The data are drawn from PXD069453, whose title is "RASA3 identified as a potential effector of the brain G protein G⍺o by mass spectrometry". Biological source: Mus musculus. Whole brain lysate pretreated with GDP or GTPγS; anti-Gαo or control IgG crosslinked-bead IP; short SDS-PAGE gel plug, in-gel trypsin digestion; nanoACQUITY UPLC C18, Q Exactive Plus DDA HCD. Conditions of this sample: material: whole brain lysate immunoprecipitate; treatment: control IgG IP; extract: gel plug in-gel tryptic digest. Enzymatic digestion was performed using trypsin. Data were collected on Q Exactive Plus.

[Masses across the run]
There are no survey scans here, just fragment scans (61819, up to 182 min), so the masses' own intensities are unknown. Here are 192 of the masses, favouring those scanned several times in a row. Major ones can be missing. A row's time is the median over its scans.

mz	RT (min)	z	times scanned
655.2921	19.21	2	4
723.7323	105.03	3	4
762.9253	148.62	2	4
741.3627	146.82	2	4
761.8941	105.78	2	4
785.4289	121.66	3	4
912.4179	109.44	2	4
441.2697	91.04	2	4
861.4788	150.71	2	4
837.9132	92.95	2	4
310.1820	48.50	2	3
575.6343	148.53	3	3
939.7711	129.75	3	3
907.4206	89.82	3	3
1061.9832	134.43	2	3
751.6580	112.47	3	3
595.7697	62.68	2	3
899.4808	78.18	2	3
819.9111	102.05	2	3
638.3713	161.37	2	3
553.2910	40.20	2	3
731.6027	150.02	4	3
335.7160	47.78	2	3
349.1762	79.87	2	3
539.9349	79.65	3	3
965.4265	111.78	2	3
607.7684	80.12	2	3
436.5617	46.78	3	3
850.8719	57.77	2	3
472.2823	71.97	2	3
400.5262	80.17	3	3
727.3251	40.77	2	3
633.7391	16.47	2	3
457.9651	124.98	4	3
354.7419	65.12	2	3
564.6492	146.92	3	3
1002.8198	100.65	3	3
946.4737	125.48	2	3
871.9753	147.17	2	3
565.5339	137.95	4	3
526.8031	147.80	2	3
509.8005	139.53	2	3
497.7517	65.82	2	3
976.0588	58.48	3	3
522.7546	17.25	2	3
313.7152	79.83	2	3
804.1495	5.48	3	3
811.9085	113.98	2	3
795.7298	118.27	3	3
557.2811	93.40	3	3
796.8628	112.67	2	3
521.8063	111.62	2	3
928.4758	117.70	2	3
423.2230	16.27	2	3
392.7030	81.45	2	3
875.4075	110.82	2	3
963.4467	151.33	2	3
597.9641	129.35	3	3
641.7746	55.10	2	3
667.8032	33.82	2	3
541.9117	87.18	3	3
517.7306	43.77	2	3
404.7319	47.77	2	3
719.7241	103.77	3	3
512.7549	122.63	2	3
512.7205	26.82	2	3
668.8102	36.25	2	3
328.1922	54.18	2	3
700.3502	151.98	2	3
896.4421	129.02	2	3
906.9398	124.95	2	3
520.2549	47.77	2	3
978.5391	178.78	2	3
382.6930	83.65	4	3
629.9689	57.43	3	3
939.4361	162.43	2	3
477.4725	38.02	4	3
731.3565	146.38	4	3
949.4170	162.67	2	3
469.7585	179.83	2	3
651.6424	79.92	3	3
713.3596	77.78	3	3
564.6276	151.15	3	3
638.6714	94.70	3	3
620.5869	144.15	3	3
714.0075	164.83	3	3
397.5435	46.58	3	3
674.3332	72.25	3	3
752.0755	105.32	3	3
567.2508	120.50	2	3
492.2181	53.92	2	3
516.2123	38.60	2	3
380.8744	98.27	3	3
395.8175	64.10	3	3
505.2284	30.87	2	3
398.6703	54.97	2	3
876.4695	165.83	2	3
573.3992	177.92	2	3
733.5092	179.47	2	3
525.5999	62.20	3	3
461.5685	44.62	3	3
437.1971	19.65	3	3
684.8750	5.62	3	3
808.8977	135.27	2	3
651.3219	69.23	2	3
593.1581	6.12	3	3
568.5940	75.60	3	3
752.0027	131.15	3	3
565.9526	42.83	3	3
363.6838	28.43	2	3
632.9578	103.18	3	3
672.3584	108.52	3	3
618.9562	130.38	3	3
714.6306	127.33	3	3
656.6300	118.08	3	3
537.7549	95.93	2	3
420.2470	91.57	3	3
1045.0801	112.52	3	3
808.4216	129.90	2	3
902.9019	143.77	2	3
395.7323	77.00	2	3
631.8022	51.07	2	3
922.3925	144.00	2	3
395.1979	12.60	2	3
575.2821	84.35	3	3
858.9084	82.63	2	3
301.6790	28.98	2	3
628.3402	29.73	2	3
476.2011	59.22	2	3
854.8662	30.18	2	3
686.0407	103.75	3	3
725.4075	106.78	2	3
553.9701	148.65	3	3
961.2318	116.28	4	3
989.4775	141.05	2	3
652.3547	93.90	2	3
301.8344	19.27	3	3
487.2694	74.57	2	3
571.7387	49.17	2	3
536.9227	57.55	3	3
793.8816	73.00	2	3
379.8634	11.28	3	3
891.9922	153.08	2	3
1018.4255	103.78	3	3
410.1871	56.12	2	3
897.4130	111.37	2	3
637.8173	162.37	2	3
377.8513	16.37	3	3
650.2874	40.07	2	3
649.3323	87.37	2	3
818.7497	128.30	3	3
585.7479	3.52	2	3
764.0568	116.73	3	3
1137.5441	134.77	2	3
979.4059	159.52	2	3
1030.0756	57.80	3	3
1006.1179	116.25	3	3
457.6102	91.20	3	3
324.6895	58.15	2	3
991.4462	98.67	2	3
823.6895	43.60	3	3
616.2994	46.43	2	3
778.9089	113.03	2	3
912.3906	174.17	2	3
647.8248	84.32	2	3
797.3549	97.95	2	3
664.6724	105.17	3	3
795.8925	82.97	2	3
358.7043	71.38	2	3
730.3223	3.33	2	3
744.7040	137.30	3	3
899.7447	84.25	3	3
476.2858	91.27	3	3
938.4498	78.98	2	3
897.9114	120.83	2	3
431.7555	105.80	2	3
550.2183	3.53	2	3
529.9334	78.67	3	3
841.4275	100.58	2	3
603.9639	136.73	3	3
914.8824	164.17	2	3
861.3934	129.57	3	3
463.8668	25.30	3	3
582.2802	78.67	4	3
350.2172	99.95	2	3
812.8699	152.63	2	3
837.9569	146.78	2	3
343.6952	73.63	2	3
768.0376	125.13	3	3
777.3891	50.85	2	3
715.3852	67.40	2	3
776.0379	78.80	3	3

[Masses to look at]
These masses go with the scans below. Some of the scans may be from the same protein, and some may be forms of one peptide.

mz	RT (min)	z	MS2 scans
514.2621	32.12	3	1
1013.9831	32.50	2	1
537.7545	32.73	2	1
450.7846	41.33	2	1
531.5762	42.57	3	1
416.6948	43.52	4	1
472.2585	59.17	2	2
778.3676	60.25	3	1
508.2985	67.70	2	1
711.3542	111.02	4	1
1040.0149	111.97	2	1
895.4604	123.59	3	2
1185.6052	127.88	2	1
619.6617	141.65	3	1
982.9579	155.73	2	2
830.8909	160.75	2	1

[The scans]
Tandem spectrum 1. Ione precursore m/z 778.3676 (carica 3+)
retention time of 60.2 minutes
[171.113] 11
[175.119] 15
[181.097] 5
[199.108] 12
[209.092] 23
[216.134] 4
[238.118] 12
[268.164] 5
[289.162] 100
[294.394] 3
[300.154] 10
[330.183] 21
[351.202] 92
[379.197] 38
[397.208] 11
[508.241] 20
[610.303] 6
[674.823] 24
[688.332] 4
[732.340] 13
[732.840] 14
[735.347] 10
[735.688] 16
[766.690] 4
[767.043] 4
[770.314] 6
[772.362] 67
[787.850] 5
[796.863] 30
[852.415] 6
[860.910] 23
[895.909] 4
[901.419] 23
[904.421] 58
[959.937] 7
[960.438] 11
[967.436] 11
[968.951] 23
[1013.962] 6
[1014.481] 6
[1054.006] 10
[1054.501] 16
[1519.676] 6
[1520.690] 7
Assignment: EPGLESKEDESTISGDRVDGGR [high, 99%]
Annotation:
- y3, 289.16
- precursor-H2O³⁺, 772.36
- y17²⁺, 904.42
- b4-H2O, 379.20
- y15²⁺, 796.86
- y13²⁺, 674.82
- y9-NH3, 901.42
- b2-H2O, 209.09
- y16²⁺, 860.91
- y18²⁺, 968.95
- y6²⁺, 330.18
- b5-H2O, 508.24
- y21³⁺+i, 735.69
- y20²⁺+i, 1054.50
- y1, 175.12
- y14²⁺+i, 732.84
- y14²⁺, 732.34
- a2, 199.11
- internal GL, 171.11
- b9-H2O, 967.44
- b4, 397.21
- y18-NH3²⁺, 960.44
- y20²⁺, 1054.01
- y21³⁺, 735.35
- internal GLE, 300.15
- y18-H2O²⁺, 959.94
- y12²⁺, 610.30
- b19-H2O²⁺, 1013.96
- b8-H2O, 852.42
- y15-H2O²⁺, 787.85
- internal PGL, 268.16
- y17-NH3²⁺, 895.91
- internal SK, 216.13

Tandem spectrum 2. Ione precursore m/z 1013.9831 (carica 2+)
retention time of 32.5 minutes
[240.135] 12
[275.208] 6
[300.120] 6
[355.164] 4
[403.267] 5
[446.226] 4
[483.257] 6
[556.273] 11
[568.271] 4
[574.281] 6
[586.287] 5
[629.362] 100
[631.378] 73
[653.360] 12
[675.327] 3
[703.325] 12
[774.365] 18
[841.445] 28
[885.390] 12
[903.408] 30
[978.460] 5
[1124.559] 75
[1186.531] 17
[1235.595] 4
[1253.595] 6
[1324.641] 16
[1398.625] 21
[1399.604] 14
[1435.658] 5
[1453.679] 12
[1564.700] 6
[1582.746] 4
Assignment: STEKQEAEPGEPDPEQKK [high, 99%]
Annotation:
- y5, 629.36
- y10, 1124.56
- b8, 903.41
- y7, 841.45
- b7, 774.37
- b11, 1186.53
- y12, 1324.64
- y13, 1453.68
- b6, 703.33
- b8-H2O, 885.39
- b5-H2O, 556.27
- b5, 574.28
- y14-NH3, 1564.70
- y11, 1253.60
- internal PEQK, 483.26
- y2, 275.21
- b3-H2O, 300.12
- y13-H2O, 1435.66
- y3, 403.27
- b4, 446.23
- y11-H2O, 1235.60
- internal PEQ, 355.16
- a6, 675.33

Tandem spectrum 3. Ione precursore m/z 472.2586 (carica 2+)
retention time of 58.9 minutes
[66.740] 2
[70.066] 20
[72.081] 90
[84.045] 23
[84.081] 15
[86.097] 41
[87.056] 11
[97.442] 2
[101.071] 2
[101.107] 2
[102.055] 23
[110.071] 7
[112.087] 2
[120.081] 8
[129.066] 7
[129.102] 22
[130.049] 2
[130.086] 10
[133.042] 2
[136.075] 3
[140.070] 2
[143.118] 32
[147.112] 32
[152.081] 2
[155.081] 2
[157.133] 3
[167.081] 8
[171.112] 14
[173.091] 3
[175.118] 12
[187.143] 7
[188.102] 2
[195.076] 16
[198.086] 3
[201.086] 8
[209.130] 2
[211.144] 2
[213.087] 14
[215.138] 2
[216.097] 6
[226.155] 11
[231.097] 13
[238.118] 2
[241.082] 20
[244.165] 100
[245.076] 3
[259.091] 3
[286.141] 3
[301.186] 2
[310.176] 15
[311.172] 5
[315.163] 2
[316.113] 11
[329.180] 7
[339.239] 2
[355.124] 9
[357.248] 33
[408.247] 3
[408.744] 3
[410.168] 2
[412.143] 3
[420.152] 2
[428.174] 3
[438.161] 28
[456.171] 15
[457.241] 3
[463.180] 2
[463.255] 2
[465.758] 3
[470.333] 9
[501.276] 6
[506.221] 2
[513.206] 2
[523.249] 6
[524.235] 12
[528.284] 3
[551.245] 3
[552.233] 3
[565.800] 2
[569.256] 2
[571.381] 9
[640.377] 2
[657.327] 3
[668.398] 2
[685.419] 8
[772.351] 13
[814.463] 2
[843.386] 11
Assignment: EENTILPK [high, 99%]
Annotation:
- y2, 244.17
- immonium L/I, 86.10
- y3, 357.25
- y1, 147.11
- immonium E-H2O, 84.05
- a1, 102.06
- y1-H2O, 129.10
- immonium P, 70.07
- b2-H2O, 241.08
- b4-H2O, 456.17
- immonium K-NH3, 84.08
- a2, 231.10
- immonium N, 87.06
- y2-H2O, 226.16
- y1-NH3, 130.09
- y4, 470.33
- y5, 571.38
- b3-H2O, 355.12
- y6, 685.42
- internal TI-CO, 187.14
- internal NTI, 329.18
- internal NT, 216.10
- internal NTI-H2O, 311.17
- internal NT-H2O, 198.09
- b2, 259.09
- y3-H2O, 339.24
- internal LP, 211.14
- y7, 814.46
- b5-H2O, 569.26
- y6-NH3, 668.40
- internal TI, 215.14
- immonium K, 101.11
- internal NT-CO, 188.10
- precursor-H2O²⁺, 463.26

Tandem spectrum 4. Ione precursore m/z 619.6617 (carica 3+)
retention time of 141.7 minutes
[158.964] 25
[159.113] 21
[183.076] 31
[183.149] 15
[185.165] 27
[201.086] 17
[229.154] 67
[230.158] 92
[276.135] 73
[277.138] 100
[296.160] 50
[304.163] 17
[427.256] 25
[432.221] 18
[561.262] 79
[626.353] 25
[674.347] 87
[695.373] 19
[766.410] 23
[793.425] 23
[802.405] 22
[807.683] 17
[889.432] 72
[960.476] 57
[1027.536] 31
Assignment: (ac)-ASLLQASALASQLEQER [fairly high, 85%]
Annotation:
- y5, 674.35
- y4, 561.26
- y7, 889.43
- y8, 960.48
- b3-H2O, 296.16
- b2-H2O, 183.08
- b4, 427.26
- b6, 626.35
- b8-H2O, 766.41
- y6, 802.41
- b7-H2O, 695.37
- y3, 432.22
- y2, 304.16
- b2, 201.09

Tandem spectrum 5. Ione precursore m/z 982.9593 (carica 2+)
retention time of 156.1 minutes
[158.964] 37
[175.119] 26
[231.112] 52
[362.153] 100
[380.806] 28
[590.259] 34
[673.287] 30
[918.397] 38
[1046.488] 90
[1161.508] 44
Assignment: (+26)-FGMLDTIDGPGMEDTALR [low, 40%]
Annotation:
- b3, 362.15
- y10, 1046.49
- b2, 231.11
- y11, 1161.51
- b5, 590.26
- b6-H2O, 673.29
- y1, 175.12

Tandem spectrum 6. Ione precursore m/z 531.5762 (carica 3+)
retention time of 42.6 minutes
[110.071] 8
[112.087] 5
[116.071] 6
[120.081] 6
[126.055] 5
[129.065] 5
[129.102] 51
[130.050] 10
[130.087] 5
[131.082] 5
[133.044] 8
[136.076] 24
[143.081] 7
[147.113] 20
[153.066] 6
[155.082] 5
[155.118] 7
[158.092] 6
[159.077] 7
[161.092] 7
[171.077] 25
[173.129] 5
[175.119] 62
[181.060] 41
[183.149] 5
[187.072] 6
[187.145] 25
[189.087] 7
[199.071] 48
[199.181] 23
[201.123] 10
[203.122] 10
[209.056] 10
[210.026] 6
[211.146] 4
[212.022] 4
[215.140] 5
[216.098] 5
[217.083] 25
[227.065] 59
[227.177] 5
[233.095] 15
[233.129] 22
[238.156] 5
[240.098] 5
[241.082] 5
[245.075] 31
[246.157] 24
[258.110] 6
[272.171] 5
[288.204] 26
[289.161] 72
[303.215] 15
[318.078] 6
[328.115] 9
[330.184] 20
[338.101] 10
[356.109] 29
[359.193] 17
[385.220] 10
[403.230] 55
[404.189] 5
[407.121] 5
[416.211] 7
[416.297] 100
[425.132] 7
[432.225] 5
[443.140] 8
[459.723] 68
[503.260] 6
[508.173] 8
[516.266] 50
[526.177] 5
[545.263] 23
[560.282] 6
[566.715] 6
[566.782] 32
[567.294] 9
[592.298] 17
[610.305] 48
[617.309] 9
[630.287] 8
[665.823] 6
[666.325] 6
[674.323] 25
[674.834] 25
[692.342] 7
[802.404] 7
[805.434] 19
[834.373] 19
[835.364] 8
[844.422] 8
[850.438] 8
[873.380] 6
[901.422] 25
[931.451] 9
Compared with scan 1, the neutral mass is about 740.37 Da lighter. The peaks in common include that scan's y1, y3, y6²⁺, y12²⁺ and y13²⁺.
Assignment: EDESTISGDRVDGGR [high, 99%]
Annotation:
- y3, 289.16
- y9²⁺, 459.72
- y1, 175.12
- b2-H2O, 227.07
- y10²⁺, 516.27
- y12²⁺, 610.31
- y11²⁺, 566.78
- b2, 245.08
- b3-H2O, 356.11
- y13²⁺, 674.83
- a2, 217.08
- y9-NH3, 901.42
- y6²⁺, 330.18
- internal TISG, 359.19
- b4-H2O, 443.14
- y8²⁺, 416.21
- y13-NH3²⁺, 666.33
- y13-H2O²⁺, 665.82
- y5, 503.26
- y1-NH3, 158.09
- y4, 404.19
- immonium R-NH3, 112.09

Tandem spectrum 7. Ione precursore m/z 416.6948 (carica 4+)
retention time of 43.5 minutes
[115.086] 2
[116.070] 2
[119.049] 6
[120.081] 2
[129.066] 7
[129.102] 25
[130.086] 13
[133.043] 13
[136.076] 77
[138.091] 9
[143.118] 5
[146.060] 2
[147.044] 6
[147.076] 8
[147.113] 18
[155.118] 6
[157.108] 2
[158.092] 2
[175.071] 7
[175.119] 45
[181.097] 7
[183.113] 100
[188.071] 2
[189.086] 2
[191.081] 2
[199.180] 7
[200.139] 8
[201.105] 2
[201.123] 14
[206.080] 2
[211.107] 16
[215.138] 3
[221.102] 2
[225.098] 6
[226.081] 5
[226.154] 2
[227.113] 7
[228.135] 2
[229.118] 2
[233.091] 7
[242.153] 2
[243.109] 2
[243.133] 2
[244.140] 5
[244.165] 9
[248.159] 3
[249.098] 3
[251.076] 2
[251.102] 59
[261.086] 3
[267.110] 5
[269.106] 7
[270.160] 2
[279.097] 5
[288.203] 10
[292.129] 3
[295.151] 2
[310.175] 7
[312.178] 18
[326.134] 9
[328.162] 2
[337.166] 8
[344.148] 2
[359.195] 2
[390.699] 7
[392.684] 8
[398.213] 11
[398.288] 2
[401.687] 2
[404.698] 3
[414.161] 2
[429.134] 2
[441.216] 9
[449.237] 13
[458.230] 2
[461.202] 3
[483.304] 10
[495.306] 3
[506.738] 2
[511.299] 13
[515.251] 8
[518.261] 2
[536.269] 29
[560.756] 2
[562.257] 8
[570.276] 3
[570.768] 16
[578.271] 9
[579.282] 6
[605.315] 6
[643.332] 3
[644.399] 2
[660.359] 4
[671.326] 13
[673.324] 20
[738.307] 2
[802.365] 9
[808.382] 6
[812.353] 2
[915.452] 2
Assignment: EVDYQNLEHSHHR [high, 99%]
Annotation:
- immonium Y, 136.08
- y1, 175.12
- y4, 536.27
- y5, 673.32
- y2, 312.18
- b2-H2O, 211.11
- y9-NH3²⁺, 570.77
- a2, 201.12
- y3, 449.24
- y6, 802.37
- b3-H2O, 326.13
- y8²⁺, 515.25
- y6-H2O²⁺, 392.68
- y5²⁺, 337.17
- y9²⁺, 579.28
- y9-H2O²⁺, 570.28
- y5-H2O²⁺, 328.16
- b3, 344.15
- y6²⁺, 401.69
- b2, 229.12
- y7²⁺, 458.23
- y7, 915.45
- y1-NH3, 158.09
- y8-NH3²⁺, 506.74
- y2-NH3, 295.15
- y4-H2O, 518.26
- y1-H2O, 157.11

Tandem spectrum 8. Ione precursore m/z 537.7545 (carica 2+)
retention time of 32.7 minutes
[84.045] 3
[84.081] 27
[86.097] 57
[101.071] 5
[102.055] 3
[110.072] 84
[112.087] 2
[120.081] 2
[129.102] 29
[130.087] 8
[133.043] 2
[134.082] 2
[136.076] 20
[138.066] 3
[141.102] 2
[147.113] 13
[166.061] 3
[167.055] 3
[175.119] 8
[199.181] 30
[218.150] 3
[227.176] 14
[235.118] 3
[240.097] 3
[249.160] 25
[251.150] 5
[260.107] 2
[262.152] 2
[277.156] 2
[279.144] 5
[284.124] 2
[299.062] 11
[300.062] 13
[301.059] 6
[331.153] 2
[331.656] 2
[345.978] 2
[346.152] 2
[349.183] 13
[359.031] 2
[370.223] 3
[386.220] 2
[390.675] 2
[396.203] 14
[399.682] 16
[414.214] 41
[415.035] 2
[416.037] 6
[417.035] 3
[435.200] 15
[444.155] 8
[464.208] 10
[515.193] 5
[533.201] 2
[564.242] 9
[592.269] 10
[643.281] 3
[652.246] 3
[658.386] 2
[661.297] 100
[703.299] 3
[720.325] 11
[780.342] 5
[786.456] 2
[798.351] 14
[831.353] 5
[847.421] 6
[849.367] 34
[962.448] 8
Assignment: YIHPEGC(cam)AK [high, 99%]
Annotation:
- y6, 661.30
- immonium H, 110.07
- immonium L/I, 86.10
- b3, 414.21
- y1-H2O, 129.10
- immonium K-NH3, 84.08
- a2, 249.16
- immonium Y, 136.08
- y7²⁺, 399.68
- y4, 435.20
- b3-H2O, 396.20
- y7, 798.35
- y1, 147.11
- y5, 564.24
- y1-NH3, 130.09
- internal PEGC(cam), 444.16
- y7-H2O, 780.34
- internal IH, 251.15
- internal PEGC(cam)A, 515.19
- immonium E, 102.06
- internal HP, 235.12
- y6-H2O, 643.28
- y2, 218.15
- immonium E-H2O, 84.05
- b2, 277.16
- y7-H2O²⁺, 390.68
- immonium C(cam), 133.04
- internal PEG, 284.12
- y6²⁺, 331.15
- a3, 386.22

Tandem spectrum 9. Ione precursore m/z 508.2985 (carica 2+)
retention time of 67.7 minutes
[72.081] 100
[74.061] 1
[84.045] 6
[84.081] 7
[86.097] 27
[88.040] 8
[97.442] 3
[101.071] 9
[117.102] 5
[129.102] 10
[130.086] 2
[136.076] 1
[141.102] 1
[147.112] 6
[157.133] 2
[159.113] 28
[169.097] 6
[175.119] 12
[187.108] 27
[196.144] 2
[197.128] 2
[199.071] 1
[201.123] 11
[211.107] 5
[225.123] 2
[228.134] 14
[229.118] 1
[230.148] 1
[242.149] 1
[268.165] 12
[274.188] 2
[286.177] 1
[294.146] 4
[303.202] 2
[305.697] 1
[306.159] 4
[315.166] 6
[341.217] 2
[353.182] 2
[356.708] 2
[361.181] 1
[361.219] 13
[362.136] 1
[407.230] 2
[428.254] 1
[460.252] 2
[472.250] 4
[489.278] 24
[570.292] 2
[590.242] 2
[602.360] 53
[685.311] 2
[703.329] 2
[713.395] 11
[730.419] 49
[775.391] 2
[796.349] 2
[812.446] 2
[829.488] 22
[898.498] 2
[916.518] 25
Assignment: VSVQLQSVR [high, 99%]
Annotation:
- immonium V, 72.08
- y5, 602.36
- y6, 730.42
- a2, 159.11
- immonium L/I, 86.10
- b2, 187.11
- y8, 916.52
- y4, 489.28
- y7, 829.49
- internal VQ, 228.13
- y3, 361.22
- b3-H2O, 268.17
- y1, 175.12
- y6-NH3, 713.40
- immonium Q, 101.07
- immonium Q-NH3, 84.05
- internal SVQ, 315.17
- b2-H2O, 169.10
- y4-NH3, 472.25
- y2, 274.19
- internal VQL, 341.22
- y6-H2O²⁺, 356.71
- internal QL, 242.15
- b3, 286.18

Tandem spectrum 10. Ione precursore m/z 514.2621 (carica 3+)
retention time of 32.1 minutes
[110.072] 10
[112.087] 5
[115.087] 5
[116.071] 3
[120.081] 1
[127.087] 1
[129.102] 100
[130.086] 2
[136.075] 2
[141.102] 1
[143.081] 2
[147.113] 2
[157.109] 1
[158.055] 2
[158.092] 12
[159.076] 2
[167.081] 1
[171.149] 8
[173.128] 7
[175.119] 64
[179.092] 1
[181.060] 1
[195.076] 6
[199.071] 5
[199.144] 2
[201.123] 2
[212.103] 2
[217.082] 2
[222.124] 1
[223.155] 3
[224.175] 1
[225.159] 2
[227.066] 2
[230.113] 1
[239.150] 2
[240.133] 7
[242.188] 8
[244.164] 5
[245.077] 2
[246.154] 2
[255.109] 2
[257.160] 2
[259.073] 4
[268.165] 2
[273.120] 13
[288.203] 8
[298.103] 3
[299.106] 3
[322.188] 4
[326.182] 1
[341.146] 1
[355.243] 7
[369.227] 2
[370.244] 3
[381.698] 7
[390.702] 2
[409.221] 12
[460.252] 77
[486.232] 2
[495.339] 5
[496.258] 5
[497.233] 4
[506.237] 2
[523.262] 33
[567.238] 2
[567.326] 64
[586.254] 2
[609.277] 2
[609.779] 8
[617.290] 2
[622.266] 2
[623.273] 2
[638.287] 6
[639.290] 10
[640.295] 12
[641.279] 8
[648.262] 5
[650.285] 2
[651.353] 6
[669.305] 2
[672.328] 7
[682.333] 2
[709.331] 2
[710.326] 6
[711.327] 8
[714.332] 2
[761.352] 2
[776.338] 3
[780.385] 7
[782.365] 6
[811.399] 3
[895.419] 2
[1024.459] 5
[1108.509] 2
Assignment: RRGHSEGDYPPLR as its M+1 isotope [low, 45%]
Annotation:
- y1, 175.12
- y1-NH3, 158.09
- y7²⁺, 409.22
- immonium H, 110.07
- y2, 288.20
- b7-H2O²⁺, 381.70
- b7, 780.39
- immonium R-NH3, 112.09
- b8, 895.42
- b7²⁺, 390.70
- immonium Y, 136.08
- b2²⁺, 157.11

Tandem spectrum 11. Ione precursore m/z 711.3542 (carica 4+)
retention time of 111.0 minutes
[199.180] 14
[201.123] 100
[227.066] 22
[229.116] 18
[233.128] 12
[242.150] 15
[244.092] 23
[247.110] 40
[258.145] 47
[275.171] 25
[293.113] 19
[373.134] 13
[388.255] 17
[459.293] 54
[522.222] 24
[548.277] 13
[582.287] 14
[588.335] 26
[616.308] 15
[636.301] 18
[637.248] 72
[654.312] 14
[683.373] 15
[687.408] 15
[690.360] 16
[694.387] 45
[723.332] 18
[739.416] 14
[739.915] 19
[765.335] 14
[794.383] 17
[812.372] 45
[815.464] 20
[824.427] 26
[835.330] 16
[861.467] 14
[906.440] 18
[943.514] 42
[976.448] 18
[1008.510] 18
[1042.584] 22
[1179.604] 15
Assignment: EVEDKASAYEDQLQGHVQQVEALQK [fairly high, 90%]
Annotation:
- a2, 201.12
- y4, 459.29
- y2-NH3, 258.15
- b8-H2O, 812.37
- y8, 943.51
- y5, 588.34
- y2, 275.17
- internal DQ, 244.09
- y9, 1042.58
- y7, 815.46
- internal YE, 293.11
- y13²⁺+i, 739.92
- b2, 229.12
- y3, 388.26
- internal QL, 242.15
- y6, 687.41
- b6-H2O, 654.31
- y13²⁺, 739.42
- internal EDQ, 373.13

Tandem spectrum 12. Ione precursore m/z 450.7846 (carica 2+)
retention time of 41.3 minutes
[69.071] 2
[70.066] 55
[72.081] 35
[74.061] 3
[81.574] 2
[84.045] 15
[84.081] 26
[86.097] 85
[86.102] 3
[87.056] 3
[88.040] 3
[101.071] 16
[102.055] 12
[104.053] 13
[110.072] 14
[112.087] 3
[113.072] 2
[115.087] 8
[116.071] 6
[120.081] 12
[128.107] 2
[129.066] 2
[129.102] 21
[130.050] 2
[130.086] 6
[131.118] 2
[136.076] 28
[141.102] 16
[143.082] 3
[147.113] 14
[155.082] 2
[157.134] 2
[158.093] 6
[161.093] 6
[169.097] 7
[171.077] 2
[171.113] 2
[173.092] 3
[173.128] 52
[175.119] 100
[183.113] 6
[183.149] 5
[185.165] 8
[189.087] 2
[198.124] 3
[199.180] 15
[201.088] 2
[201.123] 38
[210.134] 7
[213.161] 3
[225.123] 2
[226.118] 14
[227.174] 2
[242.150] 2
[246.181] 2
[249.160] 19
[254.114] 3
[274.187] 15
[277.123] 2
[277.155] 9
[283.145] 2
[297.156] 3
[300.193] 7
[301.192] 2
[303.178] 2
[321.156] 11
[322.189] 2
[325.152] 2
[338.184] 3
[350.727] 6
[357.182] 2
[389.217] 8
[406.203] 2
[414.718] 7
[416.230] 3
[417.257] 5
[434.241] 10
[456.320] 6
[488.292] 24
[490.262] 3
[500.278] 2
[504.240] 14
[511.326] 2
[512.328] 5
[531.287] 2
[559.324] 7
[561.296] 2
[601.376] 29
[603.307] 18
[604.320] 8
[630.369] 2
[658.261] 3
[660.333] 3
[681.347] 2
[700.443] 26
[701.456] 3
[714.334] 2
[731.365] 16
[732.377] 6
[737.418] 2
Assignment: SLVLANKR [low, 55%]
Annotation:
- y1, 175.12
- immonium L/I, 86.10
- a2, 173.13
- b2, 201.12
- immonium V, 72.08
- y5, 601.38
- y6, 700.44
- immonium K-NH3, 84.08
- y4, 488.29
- internal LV-CO, 185.17
- b3, 300.19
- y1-NH3, 158.09
- y6²⁺, 350.73
- b2-H2O, 183.11
- y3, 417.26
- immonium R-NH3, 112.09
- immonium N, 87.06
- internal LV, 213.16
- y5²⁺, 301.19
Probably co-isolated: APQVDVDR/2 at m/z 450.23, with b2 169.10, b3 297.16, y4 504.24, y5 603.31, y6 731.37

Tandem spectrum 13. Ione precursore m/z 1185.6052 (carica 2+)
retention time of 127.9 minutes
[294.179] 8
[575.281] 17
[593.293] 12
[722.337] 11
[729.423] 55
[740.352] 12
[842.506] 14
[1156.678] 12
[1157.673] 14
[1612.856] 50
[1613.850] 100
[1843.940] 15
Assignment: EPLSTTEPTEEGSGILPLGSVTR [low, 60%]
Annotation:
- y7, 729.42
- y16, 1612.86
- y8, 842.51
- y12+i, 1157.67
- b7-H2O, 740.35
- y12, 1156.68

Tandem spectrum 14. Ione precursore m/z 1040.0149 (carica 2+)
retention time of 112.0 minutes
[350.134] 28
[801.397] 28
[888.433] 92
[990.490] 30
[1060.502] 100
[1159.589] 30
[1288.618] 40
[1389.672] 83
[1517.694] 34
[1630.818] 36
Assignment: EGYVLQTEVATSPSGAWQR [fairly high, 90%]
Annotation:
- y10, 1060.50
- y8, 888.43
- y13, 1389.67
- y12, 1288.62
- y15, 1630.82
- y11, 1159.59
- y7, 801.40
- b3, 350.13

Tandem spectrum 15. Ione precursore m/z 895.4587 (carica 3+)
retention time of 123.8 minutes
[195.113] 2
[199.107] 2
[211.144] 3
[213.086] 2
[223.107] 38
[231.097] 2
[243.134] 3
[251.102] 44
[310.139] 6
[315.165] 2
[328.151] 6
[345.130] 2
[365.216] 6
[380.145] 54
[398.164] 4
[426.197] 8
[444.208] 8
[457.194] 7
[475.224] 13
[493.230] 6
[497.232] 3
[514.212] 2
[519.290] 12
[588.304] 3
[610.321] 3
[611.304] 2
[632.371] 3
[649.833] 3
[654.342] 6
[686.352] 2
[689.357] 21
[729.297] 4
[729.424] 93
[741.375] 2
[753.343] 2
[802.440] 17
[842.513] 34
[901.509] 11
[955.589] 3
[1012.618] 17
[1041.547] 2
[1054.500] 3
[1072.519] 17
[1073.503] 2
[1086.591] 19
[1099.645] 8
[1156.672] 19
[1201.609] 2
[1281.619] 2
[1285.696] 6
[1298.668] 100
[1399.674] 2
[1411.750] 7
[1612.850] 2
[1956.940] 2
Assignment: DAKEPLSTTEPTEEGSGILPLGSVTR [high, 99%]
Annotation:
- y7, 729.42
- y8, 842.51
- y12, 1156.67
- y10, 1012.62
- b10, 1072.52
- y5, 519.29
- y11, 1099.65
- b4, 444.21
- b4-H2O, 426.20
- internal EPTE, 457.19
- y7²⁺, 365.22
- internal TEP-H2O, 310.14
- y13, 1285.70
- b6, 654.34
- internal TEP, 328.15
- y9, 955.59
- y6, 632.37
- b10-H2O, 1054.50
- b3, 315.17
- internal PTEEG, 514.21
- y16, 1612.85
- b13, 1399.67
- b7, 741.38

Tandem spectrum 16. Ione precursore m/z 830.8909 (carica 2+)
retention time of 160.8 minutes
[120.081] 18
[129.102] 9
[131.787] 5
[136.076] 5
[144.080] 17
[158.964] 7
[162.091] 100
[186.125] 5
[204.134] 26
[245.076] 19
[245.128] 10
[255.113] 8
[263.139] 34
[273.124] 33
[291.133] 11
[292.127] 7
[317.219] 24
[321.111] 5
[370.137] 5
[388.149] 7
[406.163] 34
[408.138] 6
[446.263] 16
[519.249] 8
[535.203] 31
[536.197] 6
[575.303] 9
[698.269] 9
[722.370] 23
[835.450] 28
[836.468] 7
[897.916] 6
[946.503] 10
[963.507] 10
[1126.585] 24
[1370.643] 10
Assignment: (ac)-FTDEYQLFEELGK [fairly high, 90%]
Annotation:
- a1, 162.09
- a2, 263.14
- b3, 406.16
- b2-H2O, 273.12
- b4, 535.20
- y7, 835.45
- y2, 204.13
- y9, 1126.59
- y3, 317.22
- y6, 722.37
- internal DE, 245.08
- immonium F, 120.08
- y4, 446.26
- b2, 291.13
- y8, 963.51
- y8-NH3, 946.50
- y11, 1370.64
- y5, 575.30
- y1-H2O, 129.10
- b5, 698.27
- b3-H2O, 388.15
- internal YQ, 292.13
- internal DEY, 408.14
- internal DEYQ, 536.20
- immonium Y, 136.08
- y2-H2O, 186.13

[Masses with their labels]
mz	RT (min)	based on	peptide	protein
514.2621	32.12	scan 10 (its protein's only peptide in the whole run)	RRGHSEGDYPPLR as its M+1 isotope (only a guess)	Parp9, if the peptide is right (rests on one peptide)
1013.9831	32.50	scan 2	STEKQEAEPGEPDPEQKK	Mprip
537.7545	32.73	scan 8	YIHPEGC(cam)AK	Mprip
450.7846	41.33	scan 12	SLVLANKR (uncertain)	Spire1, if the peptide is right
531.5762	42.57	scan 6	EDESTISGDRVDGGR	Mprip
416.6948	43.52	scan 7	EVDYQNLEHSHHR	Mprip
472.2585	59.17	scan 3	EENTILPK	Mprip
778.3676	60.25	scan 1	EPGLESKEDESTISGDRVDGGR	Mprip
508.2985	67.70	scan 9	VSVQLQSVR	Mprip
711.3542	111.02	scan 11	EVEDKASAYEDQLQGHVQQVEALQK	Mprip
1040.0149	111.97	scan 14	EGYVLQTEVATSPSGAWQR	Mprip
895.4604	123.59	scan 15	DAKEPLSTTEPTEEGSGILPLGSVTR	Mprip
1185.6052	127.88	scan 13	EPLSTTEPTEEGSGILPLGSVTR (uncertain)	Mprip, if the peptide is right
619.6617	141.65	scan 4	(ac)-ASLLQASALASQLEQER	Mprip
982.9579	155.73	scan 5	(+26)-FGMLDTIDGPGMEDTALR (only a guess)	Mprip, if the peptide is right
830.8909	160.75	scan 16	(ac)-FTDEYQLFEELGK	Camk2d

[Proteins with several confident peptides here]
- Scans 1, 2, 3, 4, 6, 7, 8, 9, 11, 14 and 15: 11 peptides of Myosin phosphatase Rho-interacting protein (Mprip, Q5SWZ5). These scans cover residues 239-260, 473-490, 679-697, 887-911, 984-1005, 1071-1096, 1127-1134, 1172-1180 and 1275-1291 of its 2269 residues. Scans 5 and 13 may belong here too.